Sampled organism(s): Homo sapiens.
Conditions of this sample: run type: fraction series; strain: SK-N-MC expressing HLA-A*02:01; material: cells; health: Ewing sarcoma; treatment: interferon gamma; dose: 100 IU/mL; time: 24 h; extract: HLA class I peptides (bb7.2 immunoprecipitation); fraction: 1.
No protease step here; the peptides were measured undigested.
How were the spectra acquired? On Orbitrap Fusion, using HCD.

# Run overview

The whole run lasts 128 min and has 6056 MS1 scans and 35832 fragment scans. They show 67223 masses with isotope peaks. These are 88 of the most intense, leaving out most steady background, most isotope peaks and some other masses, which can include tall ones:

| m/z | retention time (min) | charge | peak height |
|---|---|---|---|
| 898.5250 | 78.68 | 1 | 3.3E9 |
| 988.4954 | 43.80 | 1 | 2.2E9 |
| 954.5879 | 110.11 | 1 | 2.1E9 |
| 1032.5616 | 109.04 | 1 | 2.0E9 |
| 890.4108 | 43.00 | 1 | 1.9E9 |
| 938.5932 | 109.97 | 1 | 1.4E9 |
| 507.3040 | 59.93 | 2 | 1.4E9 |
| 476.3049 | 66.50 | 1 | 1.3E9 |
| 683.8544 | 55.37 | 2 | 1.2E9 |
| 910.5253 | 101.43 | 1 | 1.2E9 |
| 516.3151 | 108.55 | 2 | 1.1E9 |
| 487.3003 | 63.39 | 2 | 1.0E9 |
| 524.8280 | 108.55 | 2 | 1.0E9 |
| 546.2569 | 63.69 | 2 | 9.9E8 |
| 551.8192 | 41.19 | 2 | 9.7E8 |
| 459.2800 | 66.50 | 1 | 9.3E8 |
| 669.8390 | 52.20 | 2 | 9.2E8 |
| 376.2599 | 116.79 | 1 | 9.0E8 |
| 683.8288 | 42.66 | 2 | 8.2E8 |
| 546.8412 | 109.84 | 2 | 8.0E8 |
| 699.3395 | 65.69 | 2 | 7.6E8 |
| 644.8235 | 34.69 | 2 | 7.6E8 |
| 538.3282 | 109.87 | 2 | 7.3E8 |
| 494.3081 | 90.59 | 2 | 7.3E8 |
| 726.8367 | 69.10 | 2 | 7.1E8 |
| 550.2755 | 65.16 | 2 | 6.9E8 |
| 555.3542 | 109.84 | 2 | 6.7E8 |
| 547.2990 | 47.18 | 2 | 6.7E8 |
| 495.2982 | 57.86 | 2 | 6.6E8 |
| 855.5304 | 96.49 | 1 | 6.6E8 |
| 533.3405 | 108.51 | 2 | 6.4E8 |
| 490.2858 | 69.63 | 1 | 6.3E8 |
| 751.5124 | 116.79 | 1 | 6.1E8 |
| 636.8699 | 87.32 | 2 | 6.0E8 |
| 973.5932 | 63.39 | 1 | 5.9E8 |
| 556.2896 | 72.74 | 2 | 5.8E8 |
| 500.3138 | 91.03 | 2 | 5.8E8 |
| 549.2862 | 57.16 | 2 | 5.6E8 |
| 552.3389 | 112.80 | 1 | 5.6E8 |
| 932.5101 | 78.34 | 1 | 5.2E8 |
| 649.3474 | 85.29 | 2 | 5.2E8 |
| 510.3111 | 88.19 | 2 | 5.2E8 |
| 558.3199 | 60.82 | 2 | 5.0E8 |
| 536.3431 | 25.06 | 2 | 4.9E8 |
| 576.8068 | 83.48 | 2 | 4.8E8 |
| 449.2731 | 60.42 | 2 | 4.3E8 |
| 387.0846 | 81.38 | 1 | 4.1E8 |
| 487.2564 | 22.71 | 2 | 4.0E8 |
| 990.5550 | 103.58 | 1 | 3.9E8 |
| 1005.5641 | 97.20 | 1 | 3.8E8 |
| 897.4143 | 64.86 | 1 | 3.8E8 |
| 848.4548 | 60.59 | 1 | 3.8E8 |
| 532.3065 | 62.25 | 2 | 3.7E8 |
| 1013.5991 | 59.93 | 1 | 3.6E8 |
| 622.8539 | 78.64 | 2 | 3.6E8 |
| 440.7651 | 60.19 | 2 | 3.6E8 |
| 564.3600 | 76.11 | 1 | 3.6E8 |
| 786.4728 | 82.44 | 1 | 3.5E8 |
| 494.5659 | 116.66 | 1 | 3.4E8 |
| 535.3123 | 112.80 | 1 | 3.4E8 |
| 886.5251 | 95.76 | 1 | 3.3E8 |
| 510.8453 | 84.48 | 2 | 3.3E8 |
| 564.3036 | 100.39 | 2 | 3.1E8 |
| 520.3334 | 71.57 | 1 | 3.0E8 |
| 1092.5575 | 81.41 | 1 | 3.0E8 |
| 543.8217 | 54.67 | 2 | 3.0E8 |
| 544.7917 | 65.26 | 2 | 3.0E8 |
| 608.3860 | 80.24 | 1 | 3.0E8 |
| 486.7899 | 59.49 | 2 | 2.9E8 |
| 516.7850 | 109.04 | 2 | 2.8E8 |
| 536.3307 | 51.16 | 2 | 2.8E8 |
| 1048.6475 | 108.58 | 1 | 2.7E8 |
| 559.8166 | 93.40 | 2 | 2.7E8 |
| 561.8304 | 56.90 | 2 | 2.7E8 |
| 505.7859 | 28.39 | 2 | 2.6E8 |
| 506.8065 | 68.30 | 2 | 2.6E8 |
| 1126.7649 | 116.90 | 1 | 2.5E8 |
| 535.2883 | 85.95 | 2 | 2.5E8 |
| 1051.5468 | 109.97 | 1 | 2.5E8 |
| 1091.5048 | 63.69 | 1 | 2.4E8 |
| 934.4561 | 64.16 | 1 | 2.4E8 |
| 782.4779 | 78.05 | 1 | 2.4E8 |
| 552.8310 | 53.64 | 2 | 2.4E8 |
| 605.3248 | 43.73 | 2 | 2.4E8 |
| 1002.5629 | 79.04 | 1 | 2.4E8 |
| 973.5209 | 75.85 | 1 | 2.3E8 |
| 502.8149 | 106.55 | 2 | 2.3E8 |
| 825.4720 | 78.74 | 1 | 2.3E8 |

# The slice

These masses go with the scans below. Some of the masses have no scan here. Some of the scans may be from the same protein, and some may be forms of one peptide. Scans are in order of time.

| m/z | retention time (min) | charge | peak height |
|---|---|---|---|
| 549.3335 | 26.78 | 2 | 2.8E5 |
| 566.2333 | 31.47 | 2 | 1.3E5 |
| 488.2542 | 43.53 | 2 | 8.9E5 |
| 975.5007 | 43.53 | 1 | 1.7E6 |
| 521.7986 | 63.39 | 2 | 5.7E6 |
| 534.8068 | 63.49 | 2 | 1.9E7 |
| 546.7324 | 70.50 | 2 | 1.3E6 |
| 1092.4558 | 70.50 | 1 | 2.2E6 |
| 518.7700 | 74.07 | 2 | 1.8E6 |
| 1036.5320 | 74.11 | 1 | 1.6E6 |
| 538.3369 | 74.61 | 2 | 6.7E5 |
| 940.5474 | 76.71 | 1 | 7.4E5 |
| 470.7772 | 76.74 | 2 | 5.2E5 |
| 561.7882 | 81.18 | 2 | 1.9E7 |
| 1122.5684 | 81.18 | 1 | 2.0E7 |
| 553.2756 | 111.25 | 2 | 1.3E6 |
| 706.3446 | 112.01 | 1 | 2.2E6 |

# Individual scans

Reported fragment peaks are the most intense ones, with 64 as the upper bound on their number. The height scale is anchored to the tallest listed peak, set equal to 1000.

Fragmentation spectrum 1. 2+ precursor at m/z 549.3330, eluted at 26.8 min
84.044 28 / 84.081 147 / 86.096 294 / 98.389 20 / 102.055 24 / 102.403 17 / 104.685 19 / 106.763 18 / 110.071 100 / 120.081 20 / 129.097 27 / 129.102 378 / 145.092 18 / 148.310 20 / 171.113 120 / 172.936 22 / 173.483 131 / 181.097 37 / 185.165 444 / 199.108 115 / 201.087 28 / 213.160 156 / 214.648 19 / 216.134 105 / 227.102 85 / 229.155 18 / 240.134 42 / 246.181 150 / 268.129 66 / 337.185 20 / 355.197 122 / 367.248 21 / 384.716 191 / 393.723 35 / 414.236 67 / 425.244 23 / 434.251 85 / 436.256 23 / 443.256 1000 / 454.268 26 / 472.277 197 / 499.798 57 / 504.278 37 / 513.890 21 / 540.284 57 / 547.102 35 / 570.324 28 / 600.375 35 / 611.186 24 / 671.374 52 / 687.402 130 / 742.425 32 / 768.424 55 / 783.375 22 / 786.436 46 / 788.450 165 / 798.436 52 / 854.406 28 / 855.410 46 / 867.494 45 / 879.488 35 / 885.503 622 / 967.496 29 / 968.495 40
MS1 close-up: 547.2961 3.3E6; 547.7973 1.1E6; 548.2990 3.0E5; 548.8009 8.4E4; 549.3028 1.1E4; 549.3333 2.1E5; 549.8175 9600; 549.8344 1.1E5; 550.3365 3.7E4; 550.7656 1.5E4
Ions assigned: 246.181 (y2 +KV), 472.277 (y4 +PE), 600.375 (y5 +K), 687.402 (y6 +S), 788.450 (y7 +T), 885.503 (y8 +P), 443.256 (y8²⁺), 499.798 (y9²⁺ +L), 213.160 (b2 +VL), 229.155 (y2-NH3), 454.268 (y4-H2O), 867.494 (y8-H2O), 434.251 (y8-H2O²⁺), 185.165 (a2), 171.113 (int PT-CO), 181.097 (int PT-H2O), 199.108 (int PT), 216.134 (int SK), 227.102 (int PE), 337.185 (int KPE-H2O), 355.197 (int KPE), 414.236 (int PTSK), 84.044 (imm E-H2O), 84.081 (imm K-NH3), 86.096 (imm L/I), 102.055 (imm E)
Possible sequences:
  VLPTSKPEKV [99%]
From: Rab11 family-interacting protein 1 (RAB11FIP1, Q6WKZ4)

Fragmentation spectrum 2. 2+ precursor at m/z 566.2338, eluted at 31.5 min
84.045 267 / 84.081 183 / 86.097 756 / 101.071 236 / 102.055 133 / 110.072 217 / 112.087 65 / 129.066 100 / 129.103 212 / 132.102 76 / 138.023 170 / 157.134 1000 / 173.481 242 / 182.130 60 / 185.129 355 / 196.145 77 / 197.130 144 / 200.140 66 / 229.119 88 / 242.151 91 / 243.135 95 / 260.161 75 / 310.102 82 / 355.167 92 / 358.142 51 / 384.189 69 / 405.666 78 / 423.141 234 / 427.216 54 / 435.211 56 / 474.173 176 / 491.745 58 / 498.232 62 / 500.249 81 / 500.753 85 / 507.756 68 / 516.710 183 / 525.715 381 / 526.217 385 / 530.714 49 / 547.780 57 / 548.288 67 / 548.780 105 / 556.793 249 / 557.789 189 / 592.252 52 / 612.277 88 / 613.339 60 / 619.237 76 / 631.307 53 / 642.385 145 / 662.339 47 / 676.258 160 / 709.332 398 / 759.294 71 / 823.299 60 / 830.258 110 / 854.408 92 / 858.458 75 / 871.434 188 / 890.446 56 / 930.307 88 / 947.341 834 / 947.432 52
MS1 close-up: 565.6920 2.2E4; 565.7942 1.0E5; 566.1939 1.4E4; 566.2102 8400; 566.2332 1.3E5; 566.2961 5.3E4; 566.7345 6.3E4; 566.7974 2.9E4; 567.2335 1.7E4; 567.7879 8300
Ions assigned: no assignments
Possible sequences: no confident match

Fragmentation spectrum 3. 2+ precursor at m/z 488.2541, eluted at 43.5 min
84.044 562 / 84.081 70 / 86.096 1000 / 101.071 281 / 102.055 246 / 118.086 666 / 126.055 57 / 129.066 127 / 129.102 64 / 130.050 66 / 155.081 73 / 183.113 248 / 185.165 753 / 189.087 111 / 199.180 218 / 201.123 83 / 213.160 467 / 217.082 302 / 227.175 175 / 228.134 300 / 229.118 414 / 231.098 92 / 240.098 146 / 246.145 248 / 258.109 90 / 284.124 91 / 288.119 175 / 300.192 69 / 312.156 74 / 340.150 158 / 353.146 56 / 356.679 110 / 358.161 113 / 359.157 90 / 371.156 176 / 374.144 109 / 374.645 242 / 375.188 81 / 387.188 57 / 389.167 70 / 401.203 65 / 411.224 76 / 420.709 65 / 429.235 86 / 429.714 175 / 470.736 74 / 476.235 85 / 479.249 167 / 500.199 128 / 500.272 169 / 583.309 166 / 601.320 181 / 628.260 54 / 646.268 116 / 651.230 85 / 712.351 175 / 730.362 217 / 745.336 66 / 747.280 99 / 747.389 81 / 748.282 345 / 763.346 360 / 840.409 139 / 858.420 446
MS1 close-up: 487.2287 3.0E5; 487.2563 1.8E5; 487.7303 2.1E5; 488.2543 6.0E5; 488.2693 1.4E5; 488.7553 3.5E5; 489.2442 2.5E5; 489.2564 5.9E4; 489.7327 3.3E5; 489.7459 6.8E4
Ions assigned: 118.086 (y1 +V), 246.145 (y2 +Q), 375.188 (y3 +E), 476.235 (y4 +T), 763.346 (y7 +SEA), 213.160 (b2 +VI), 300.192 (b3 +S), 429.235 (b4 +E), 500.272 (b5 +A), 601.320 (b6 +T), 730.362 (b7 +E), 858.420 (b8 +Q), 228.134 (y2-H2O), 229.118 (y2-NH3), 358.161 (y3-NH3), 745.336 (y7-H2O), 411.224 (b4-H2O), 583.309 (b6-H2O), 712.351 (b7-H2O), 840.409 (b8-H2O), 185.165 (a2), 479.249 (prec-H2O²⁺), 183.113 (int IS-H2O), 189.087 (int SE-CO), 201.123 (int IS), 217.082 (int SE), 231.098 (int TE), 240.098 (int EQ-H2O), 258.109 (int EQ), 288.119 (int SEA), 359.157 (int TEQ), 389.167 (int SEAT), 401.203 (int ISEA), 84.044 (imm E-H2O), 86.096 (imm L/I), 101.071 (imm Q), 102.055 (imm E)
Possible sequences:
  VISEATEQV [99%]
From: A-kinase anchor protein 1, mitochondrial (AKAP1, Q92667)

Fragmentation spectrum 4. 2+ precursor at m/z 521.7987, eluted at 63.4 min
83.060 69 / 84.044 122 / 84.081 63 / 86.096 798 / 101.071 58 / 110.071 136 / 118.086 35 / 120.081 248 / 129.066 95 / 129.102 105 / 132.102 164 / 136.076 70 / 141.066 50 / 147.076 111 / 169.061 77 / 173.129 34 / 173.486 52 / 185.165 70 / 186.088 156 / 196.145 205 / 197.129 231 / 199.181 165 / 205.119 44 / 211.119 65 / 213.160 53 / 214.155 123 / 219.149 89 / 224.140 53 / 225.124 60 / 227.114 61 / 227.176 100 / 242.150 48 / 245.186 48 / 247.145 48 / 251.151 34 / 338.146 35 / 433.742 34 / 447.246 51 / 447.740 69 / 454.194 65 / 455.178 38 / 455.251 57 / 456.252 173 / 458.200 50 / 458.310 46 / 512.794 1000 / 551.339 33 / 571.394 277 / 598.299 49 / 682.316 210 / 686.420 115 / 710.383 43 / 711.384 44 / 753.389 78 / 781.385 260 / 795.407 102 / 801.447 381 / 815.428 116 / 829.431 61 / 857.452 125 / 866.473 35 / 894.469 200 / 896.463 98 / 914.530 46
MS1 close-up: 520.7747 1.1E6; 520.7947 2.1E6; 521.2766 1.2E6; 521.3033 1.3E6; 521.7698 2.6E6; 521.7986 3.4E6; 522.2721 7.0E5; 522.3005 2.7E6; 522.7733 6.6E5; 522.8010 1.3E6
Ions assigned: 132.102 (y1 +L), 245.186 (y2 +I), 571.394 (y5 +ARV), 686.420 (y6 +D), 801.447 (y7 +D), 914.530 (y8 +L), 242.150 (b2 +QL), 456.252 (b8²⁺), 227.176 (y2-H2O), 224.140 (b2-H2O), 225.124 (b2-NH3), 454.194 (b4-H2O), 455.178 (b4-NH3), 682.316 (b6-NH3), 781.385 (b7-NH3), 894.469 (b8-NH3), 447.246 (b8-H2O²⁺), 447.740 (b8-NH3²⁺), 101.071 (a1), 214.155 (a2), 512.794 (prec-H2O²⁺), 185.165 (int VI-CO), 213.160 (int VI), 458.200 (int DDAR), 84.044 (imm Q-NH3), 86.096 (imm L/I)
Possible sequences:
  QLDDARVIL [99%]
From: Pre-mRNA-splicing factor SYF1 (XAB2, Q9HCS7)

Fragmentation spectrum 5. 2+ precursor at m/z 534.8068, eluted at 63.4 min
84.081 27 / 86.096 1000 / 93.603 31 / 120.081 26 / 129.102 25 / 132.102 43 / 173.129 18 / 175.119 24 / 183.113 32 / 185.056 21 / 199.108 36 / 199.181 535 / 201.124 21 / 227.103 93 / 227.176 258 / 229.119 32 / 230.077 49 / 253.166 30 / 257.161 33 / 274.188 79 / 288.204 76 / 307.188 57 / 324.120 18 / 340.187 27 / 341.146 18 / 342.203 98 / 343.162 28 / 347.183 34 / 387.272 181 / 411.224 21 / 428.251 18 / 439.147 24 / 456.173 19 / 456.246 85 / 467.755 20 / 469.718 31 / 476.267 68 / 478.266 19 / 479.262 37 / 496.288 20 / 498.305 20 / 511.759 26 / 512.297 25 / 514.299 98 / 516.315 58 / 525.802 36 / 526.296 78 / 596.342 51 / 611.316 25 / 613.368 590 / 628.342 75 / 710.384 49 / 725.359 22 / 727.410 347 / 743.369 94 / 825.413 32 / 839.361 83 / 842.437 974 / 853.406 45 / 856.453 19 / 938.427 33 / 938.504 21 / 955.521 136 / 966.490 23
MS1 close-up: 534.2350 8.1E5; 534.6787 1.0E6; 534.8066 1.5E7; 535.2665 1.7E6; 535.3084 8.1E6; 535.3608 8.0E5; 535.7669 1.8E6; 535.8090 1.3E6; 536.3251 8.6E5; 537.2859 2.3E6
Ions assigned: 274.188 (y2 +RV), 387.272 (y3 +L), 516.315 (y4 +E), 613.368 (y5 +P), 307.188 (y5²⁺), 727.410 (y6 +N), 842.437 (y7 +D), 955.521 (y8 +L), 478.266 (y8²⁺), 227.176 (b2 +LL), 342.203 (b3 +D), 456.246 (b4 +N), 476.267 (b8²⁺), 257.161 (y2-NH3), 498.305 (y4-H2O), 596.342 (y5-NH3), 710.384 (y6-NH3), 825.413 (y7-NH3), 938.504 (y8-NH3), 467.755 (b8-NH3²⁺), 199.181 (a2), 428.251 (a4), 525.802 (prec-H2O²⁺), 526.296 (prec-NH3²⁺), 199.108 (int PE-CO), 201.124 (int LD-CO), 227.103 (int PE), 229.119 (int LD), 230.077 (int DN), 340.187 (int PEL), 341.146 (int NPE), 343.162 (int LDN), 456.173 (int DNPE), 496.288 (int PELR), 86.096 (imm L/I)
Possible sequences:
  LLDNPELRV [99%]
From: F-box only protein 22 (FBXO22, Q8NEZ5)

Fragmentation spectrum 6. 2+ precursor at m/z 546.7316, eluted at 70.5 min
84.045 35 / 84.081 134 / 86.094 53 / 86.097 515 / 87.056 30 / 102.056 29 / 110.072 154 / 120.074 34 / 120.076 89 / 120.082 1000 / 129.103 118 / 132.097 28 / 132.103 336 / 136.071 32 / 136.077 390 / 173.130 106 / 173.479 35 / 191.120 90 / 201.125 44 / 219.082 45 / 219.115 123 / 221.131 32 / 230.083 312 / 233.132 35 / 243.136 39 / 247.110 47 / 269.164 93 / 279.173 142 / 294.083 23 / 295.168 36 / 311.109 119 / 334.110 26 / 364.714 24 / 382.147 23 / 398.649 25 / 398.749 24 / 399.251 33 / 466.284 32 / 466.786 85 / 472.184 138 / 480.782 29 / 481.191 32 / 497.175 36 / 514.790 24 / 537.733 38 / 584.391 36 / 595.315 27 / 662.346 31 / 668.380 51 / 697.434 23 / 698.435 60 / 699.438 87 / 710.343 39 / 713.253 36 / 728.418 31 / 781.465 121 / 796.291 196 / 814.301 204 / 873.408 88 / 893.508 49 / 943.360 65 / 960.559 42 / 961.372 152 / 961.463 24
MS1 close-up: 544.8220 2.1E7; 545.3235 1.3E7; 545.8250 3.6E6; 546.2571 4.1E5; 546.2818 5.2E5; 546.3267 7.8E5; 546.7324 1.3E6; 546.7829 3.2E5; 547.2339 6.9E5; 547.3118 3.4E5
Ions assigned: 132.103 (y1 +I), 279.173 (y2 +F), 311.109 (b2 +YM[+15.9949]), 382.147 (b3 +A), 497.175 (b4 +D), 713.253 (b6 +SE), 814.301 (b7 +T), 961.372 (b8 +F), 247.110 (b2-CH4SO), 796.291 (b7-H2O), 943.360 (b8-H2O), 537.733 (prec-H2O²⁺), 219.082 (int M[+15.9949]A), 334.110 (int M[+15.9949]AD), 84.045 (imm E-H2O), 86.097 (imm L/I), 102.056 (imm E), 120.082 (imm F), 136.077 (imm Y)
Possible sequences:
  YM[+15.9949]ADSETFI [99%]
From: F-box only protein 22 (FBXO22, Q8NEZ5)

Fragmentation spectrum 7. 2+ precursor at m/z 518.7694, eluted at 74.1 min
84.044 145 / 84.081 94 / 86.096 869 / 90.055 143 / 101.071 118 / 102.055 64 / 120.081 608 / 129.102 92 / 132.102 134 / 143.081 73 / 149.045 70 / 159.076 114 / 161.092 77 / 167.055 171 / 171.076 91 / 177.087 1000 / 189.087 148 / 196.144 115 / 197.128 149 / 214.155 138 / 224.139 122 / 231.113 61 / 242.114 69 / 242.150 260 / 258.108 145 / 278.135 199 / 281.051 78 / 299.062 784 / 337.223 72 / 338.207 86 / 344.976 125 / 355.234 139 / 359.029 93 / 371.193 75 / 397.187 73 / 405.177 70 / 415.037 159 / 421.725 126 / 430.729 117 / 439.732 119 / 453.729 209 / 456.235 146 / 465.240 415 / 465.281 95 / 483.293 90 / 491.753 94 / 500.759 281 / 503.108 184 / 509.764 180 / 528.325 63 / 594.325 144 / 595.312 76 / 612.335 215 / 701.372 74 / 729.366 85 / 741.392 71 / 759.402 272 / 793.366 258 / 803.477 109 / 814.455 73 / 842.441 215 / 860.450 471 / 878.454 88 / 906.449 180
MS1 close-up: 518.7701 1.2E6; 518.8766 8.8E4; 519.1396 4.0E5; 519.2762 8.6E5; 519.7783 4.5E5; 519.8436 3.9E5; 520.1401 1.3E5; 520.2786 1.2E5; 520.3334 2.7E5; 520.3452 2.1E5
Ions assigned: 90.055 (y1 +A), 177.087 (y2 +S), 278.135 (y3 +T), 242.150 (b2 +QL), 355.234 (b3 +I), 483.293 (b4 +Q), 612.335 (b5 +E), 759.402 (b6 +F), 860.450 (b7 +T), 159.076 (y2-H2O), 224.139 (b2-H2O), 337.223 (b3-H2O), 338.207 (b3-NH3), 465.281 (b4-H2O), 594.325 (b5-H2O), 595.312 (b5-NH3), 741.392 (b6-H2O), 842.441 (b7-H2O), 101.071 (a1), 214.155 (a2), 509.764 (prec-H2O²⁺), 161.092 (int TS-CO), 171.076 (int TS-H2O), 189.087 (int TS), 258.108 (int QE), 371.193 (int IQE), 405.177 (int QEF), 84.044 (imm E-H2O), 86.096 (imm L/I), 102.055 (imm E), 120.081 (imm F)
Possible sequences:
  QLIQEFTSA [99%]
From: Exocyst complex component 5 (EXOC5, O00471)

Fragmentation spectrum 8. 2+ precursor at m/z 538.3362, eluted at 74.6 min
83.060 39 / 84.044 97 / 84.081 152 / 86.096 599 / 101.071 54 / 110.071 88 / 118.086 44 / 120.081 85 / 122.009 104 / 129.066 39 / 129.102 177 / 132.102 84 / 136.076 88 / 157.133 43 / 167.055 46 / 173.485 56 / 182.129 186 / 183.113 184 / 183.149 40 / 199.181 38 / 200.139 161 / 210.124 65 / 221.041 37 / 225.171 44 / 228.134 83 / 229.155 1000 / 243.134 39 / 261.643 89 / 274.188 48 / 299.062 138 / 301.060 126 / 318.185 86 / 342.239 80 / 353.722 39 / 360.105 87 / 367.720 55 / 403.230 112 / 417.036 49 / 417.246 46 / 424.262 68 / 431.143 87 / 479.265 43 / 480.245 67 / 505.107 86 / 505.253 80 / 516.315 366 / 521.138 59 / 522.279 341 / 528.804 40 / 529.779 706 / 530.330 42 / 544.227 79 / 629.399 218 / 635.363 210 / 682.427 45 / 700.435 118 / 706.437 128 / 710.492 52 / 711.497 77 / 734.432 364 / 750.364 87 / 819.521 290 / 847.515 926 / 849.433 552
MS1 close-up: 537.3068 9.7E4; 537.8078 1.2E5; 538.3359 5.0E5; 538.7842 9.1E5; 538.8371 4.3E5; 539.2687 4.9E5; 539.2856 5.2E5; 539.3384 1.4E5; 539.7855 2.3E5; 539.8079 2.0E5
Ions assigned: 132.102 (y1 +L), 229.155 (y2 +P), 342.239 (y3 +L), 522.279 (b4), 261.643 (b4²⁺), 635.363 (b5 +L), 318.185 (b5²⁺), 734.432 (b6 +V), 367.720 (b6²⁺), 847.515 (b7 +L), 424.262 (b7²⁺), 505.253 (b4-NH3), 706.437 (a6), 819.521 (a7), 479.265 (int LHDL), 86.096 (imm L/I), 110.071 (imm H)
Possible sequences:
  RLHDLVLPL [90%]
From: Proline-, glutamic acid- and leucine-rich protein 1 (PELP1, Q8IZL8)

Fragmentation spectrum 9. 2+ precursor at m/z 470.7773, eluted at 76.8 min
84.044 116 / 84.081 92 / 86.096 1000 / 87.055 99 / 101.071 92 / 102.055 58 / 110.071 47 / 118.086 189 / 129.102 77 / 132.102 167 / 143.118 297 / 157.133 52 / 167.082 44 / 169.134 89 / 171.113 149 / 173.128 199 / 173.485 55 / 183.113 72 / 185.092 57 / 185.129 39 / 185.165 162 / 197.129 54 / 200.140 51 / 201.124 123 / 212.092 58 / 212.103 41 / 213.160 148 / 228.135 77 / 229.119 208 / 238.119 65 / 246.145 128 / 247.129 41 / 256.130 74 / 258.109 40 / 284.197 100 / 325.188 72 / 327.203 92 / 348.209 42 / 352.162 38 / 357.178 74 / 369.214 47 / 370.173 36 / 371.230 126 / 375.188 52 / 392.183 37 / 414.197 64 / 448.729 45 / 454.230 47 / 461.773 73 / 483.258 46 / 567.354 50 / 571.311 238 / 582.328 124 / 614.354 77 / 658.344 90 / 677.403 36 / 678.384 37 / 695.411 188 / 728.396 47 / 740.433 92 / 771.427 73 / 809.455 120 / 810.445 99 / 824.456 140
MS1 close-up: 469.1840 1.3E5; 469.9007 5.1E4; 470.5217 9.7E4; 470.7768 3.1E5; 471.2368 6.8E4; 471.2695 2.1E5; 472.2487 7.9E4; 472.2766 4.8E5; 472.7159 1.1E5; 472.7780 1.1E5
Ions assigned: 132.102 (y1 +I), 246.145 (y2 +N), 614.354 (y6), 728.396 (y7 +N), 213.160 (b2 +VL), 327.203 (b3 +N), 582.328 (b6 +PSA), 695.411 (b7 +I), 809.455 (b8 +N), 228.135 (y2-H2O), 229.119 (y2-NH3), 824.456 (y8-NH3), 677.403 (b7-H2O), 678.384 (b7-NH3), 185.165 (a2), 461.773 (prec-H2O²⁺), 157.133 (int AI-CO), 167.082 (int PS-H2O), 185.092 (int PS), 185.129 (int AI), 212.103 (int NP), 238.119 (int PSA-H2O), 256.130 (int PSA), 325.188 (int LNP), 369.214 (int PSAI), 370.173 (int NPSA), 483.258 (int PSAIN), 86.096 (imm L/I), 87.055 (imm N)
Possible sequences:
  VLNPSAINI [98%]
From: Membrane protein MLC1 (MLC1, Q15049)

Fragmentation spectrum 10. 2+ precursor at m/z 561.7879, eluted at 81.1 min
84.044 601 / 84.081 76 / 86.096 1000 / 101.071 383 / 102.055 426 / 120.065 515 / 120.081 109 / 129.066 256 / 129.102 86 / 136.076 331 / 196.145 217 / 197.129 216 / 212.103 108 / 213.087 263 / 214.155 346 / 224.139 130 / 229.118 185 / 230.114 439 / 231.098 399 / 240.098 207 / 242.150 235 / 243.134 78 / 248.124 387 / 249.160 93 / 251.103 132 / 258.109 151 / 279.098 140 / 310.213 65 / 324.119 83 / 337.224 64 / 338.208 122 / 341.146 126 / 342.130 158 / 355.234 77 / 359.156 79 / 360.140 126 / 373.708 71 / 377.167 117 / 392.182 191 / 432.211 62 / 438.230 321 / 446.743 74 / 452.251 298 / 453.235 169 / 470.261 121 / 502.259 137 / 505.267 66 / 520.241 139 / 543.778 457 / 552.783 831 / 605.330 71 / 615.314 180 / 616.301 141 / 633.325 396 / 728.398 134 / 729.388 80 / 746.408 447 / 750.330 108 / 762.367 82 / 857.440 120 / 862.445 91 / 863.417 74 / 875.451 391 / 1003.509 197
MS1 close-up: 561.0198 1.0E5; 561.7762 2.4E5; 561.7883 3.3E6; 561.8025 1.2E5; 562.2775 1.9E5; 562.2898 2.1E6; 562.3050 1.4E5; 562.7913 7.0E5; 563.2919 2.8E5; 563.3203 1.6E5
Ions assigned: 120.065 (y1 +T), 248.124 (y2 +Q), 377.167 (y3 +E), 242.150 (b2 +QI), 355.234 (b3 +I), 470.261 (b4 +D), 633.325 (b5 +Y), 746.408 (b6 +L), 875.451 (b7 +E), 1003.509 (b8 +Q), 102.055 (y1-H2O), 230.114 (y2-H2O), 231.098 (y2-NH3), 359.156 (y3-H2O), 360.140 (y3-NH3), 750.330 (y6-H2O), 863.417 (y7-H2O), 224.139 (b2-H2O), 337.224 (b3-H2O), 338.208 (b3-NH3), 452.251 (b4-H2O), 453.235 (b4-NH3), 615.314 (b5-H2O), 616.301 (b5-NH3), 728.398 (b6-H2O), 729.388 (b6-NH3), 857.440 (b7-H2O), 101.071 (a1), 214.155 (a2), 605.330 (a5), 552.783 (prec-H2O²⁺), 229.118 (int ID), 240.098 (int EQ-H2O), 243.134 (int LE), 251.103 (int DY-CO), 258.109 (int EQ), 279.098 (int DY), 392.182 (int IDY), 505.267 (int IIDY), 84.044 (imm E-H2O), 86.096 (imm L/I), 136.076 (imm Y)
Possible sequences:
  QIIDYLEQT [99%]
From: Ganglioside-induced differentiation-associated protein 1 (GDAP1, Q8TB36)

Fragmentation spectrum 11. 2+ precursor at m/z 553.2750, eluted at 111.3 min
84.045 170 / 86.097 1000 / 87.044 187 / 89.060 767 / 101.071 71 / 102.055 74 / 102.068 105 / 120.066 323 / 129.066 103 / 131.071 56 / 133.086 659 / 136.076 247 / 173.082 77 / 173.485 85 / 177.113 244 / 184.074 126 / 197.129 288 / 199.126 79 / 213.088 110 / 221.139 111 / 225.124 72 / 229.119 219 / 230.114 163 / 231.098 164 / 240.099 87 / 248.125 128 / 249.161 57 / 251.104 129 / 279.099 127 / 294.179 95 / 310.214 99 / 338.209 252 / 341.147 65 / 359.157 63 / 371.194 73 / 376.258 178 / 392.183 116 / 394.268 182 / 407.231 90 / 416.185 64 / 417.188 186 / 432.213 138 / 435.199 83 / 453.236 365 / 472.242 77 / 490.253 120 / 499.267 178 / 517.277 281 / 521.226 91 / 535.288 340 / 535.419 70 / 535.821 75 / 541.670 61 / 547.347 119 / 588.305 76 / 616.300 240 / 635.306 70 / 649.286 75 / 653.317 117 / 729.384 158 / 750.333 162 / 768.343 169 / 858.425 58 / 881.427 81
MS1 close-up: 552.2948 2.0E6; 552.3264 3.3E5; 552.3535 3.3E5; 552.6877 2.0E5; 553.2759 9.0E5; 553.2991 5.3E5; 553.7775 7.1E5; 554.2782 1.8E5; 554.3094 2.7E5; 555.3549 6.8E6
Compared with scan 10, this peptide measures about 17.03 Da lighter. Recurring here: scan 10's y1 and y2. Shifted by that mass: scan 10's b2 to 225.124, b3 to 338.209, b4 to 453.236, b5 to 616.300, b6 to 729.384.
Ions assigned: 120.066 (y1 +T), 248.125 (y2 +Q), 490.253 (y4 +LE), 653.317 (y5 +Y), 768.343 (y6 +D), 881.427 (y7 +I), 225.124 (b2 +[-17.0265]-QI), 338.209 (b3 +I), 453.236 (b4 +D), 616.300 (b5 +Y), 729.384 (b6 +L), 858.425 (b7 +E), 102.055 (y1-H2O), 230.114 (y2-H2O), 231.098 (y2-NH3), 359.157 (y3-H2O), 472.242 (y4-H2O), 635.306 (y5-H2O), 750.333 (y6-H2O), 84.045 (a1), 197.129 (a2), 310.214 (a3), 588.305 (a5), 229.119 (int ID), 251.104 (int DY-CO), 279.099 (int DY), 371.194 (int LEQ), 392.183 (int IDY), 521.226 (int DYLE), 86.097 (imm L/I), 101.071 (imm Q), 136.076 (imm Y)
Possible sequences:
  [-17.0265]-QIIDYLEQT [99%]
From: Ganglioside-induced differentiation-associated protein 1 (GDAP1, Q8TB36)

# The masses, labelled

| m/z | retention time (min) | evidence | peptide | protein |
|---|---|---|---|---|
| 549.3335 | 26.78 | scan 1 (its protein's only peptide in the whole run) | VLPTSKPEKV | RAB11FIP1 (rests on one peptide) |
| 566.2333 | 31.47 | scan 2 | unassigned | - |
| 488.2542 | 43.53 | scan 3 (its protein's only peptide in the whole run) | VISEATEQV | AKAP1 (rests on one peptide) |
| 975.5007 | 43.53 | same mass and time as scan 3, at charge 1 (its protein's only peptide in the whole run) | VISEATEQV | AKAP1 (rests on one peptide) |
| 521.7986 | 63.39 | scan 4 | QLDDARVIL | XAB2 |
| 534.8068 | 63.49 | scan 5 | LLDNPELRV | FBXO22 |
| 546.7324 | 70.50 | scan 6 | YM[+15.9949]ADSETFI | FBXO22 |
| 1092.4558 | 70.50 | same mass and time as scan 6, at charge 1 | YM[+15.9949]ADSETFI | FBXO22 |
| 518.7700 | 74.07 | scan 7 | QLIQEFTSA | EXOC5 |
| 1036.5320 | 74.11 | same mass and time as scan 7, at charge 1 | QLIQEFTSA | EXOC5 |
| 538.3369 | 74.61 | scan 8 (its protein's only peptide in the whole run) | RLHDLVLPL | PELP1 (rests on one peptide) |
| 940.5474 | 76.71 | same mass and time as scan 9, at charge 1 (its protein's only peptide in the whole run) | VLNPSAINI | MLC1 (rests on one peptide) |
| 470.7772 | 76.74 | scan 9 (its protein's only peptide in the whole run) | VLNPSAINI | MLC1 (rests on one peptide) |
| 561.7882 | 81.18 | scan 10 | QIIDYLEQT | GDAP1 |
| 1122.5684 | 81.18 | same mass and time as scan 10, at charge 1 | QIIDYLEQT | GDAP1 |
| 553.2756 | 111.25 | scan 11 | [-17.0265]-QIIDYLEQT | GDAP1 |
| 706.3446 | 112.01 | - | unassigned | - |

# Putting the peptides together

- Scans 5 and 6: 2 peptides of F-box only protein 22 (FBXO22, Q8NEZ5). These scans cover residues 104-112 and 211-219 of its 403 residues.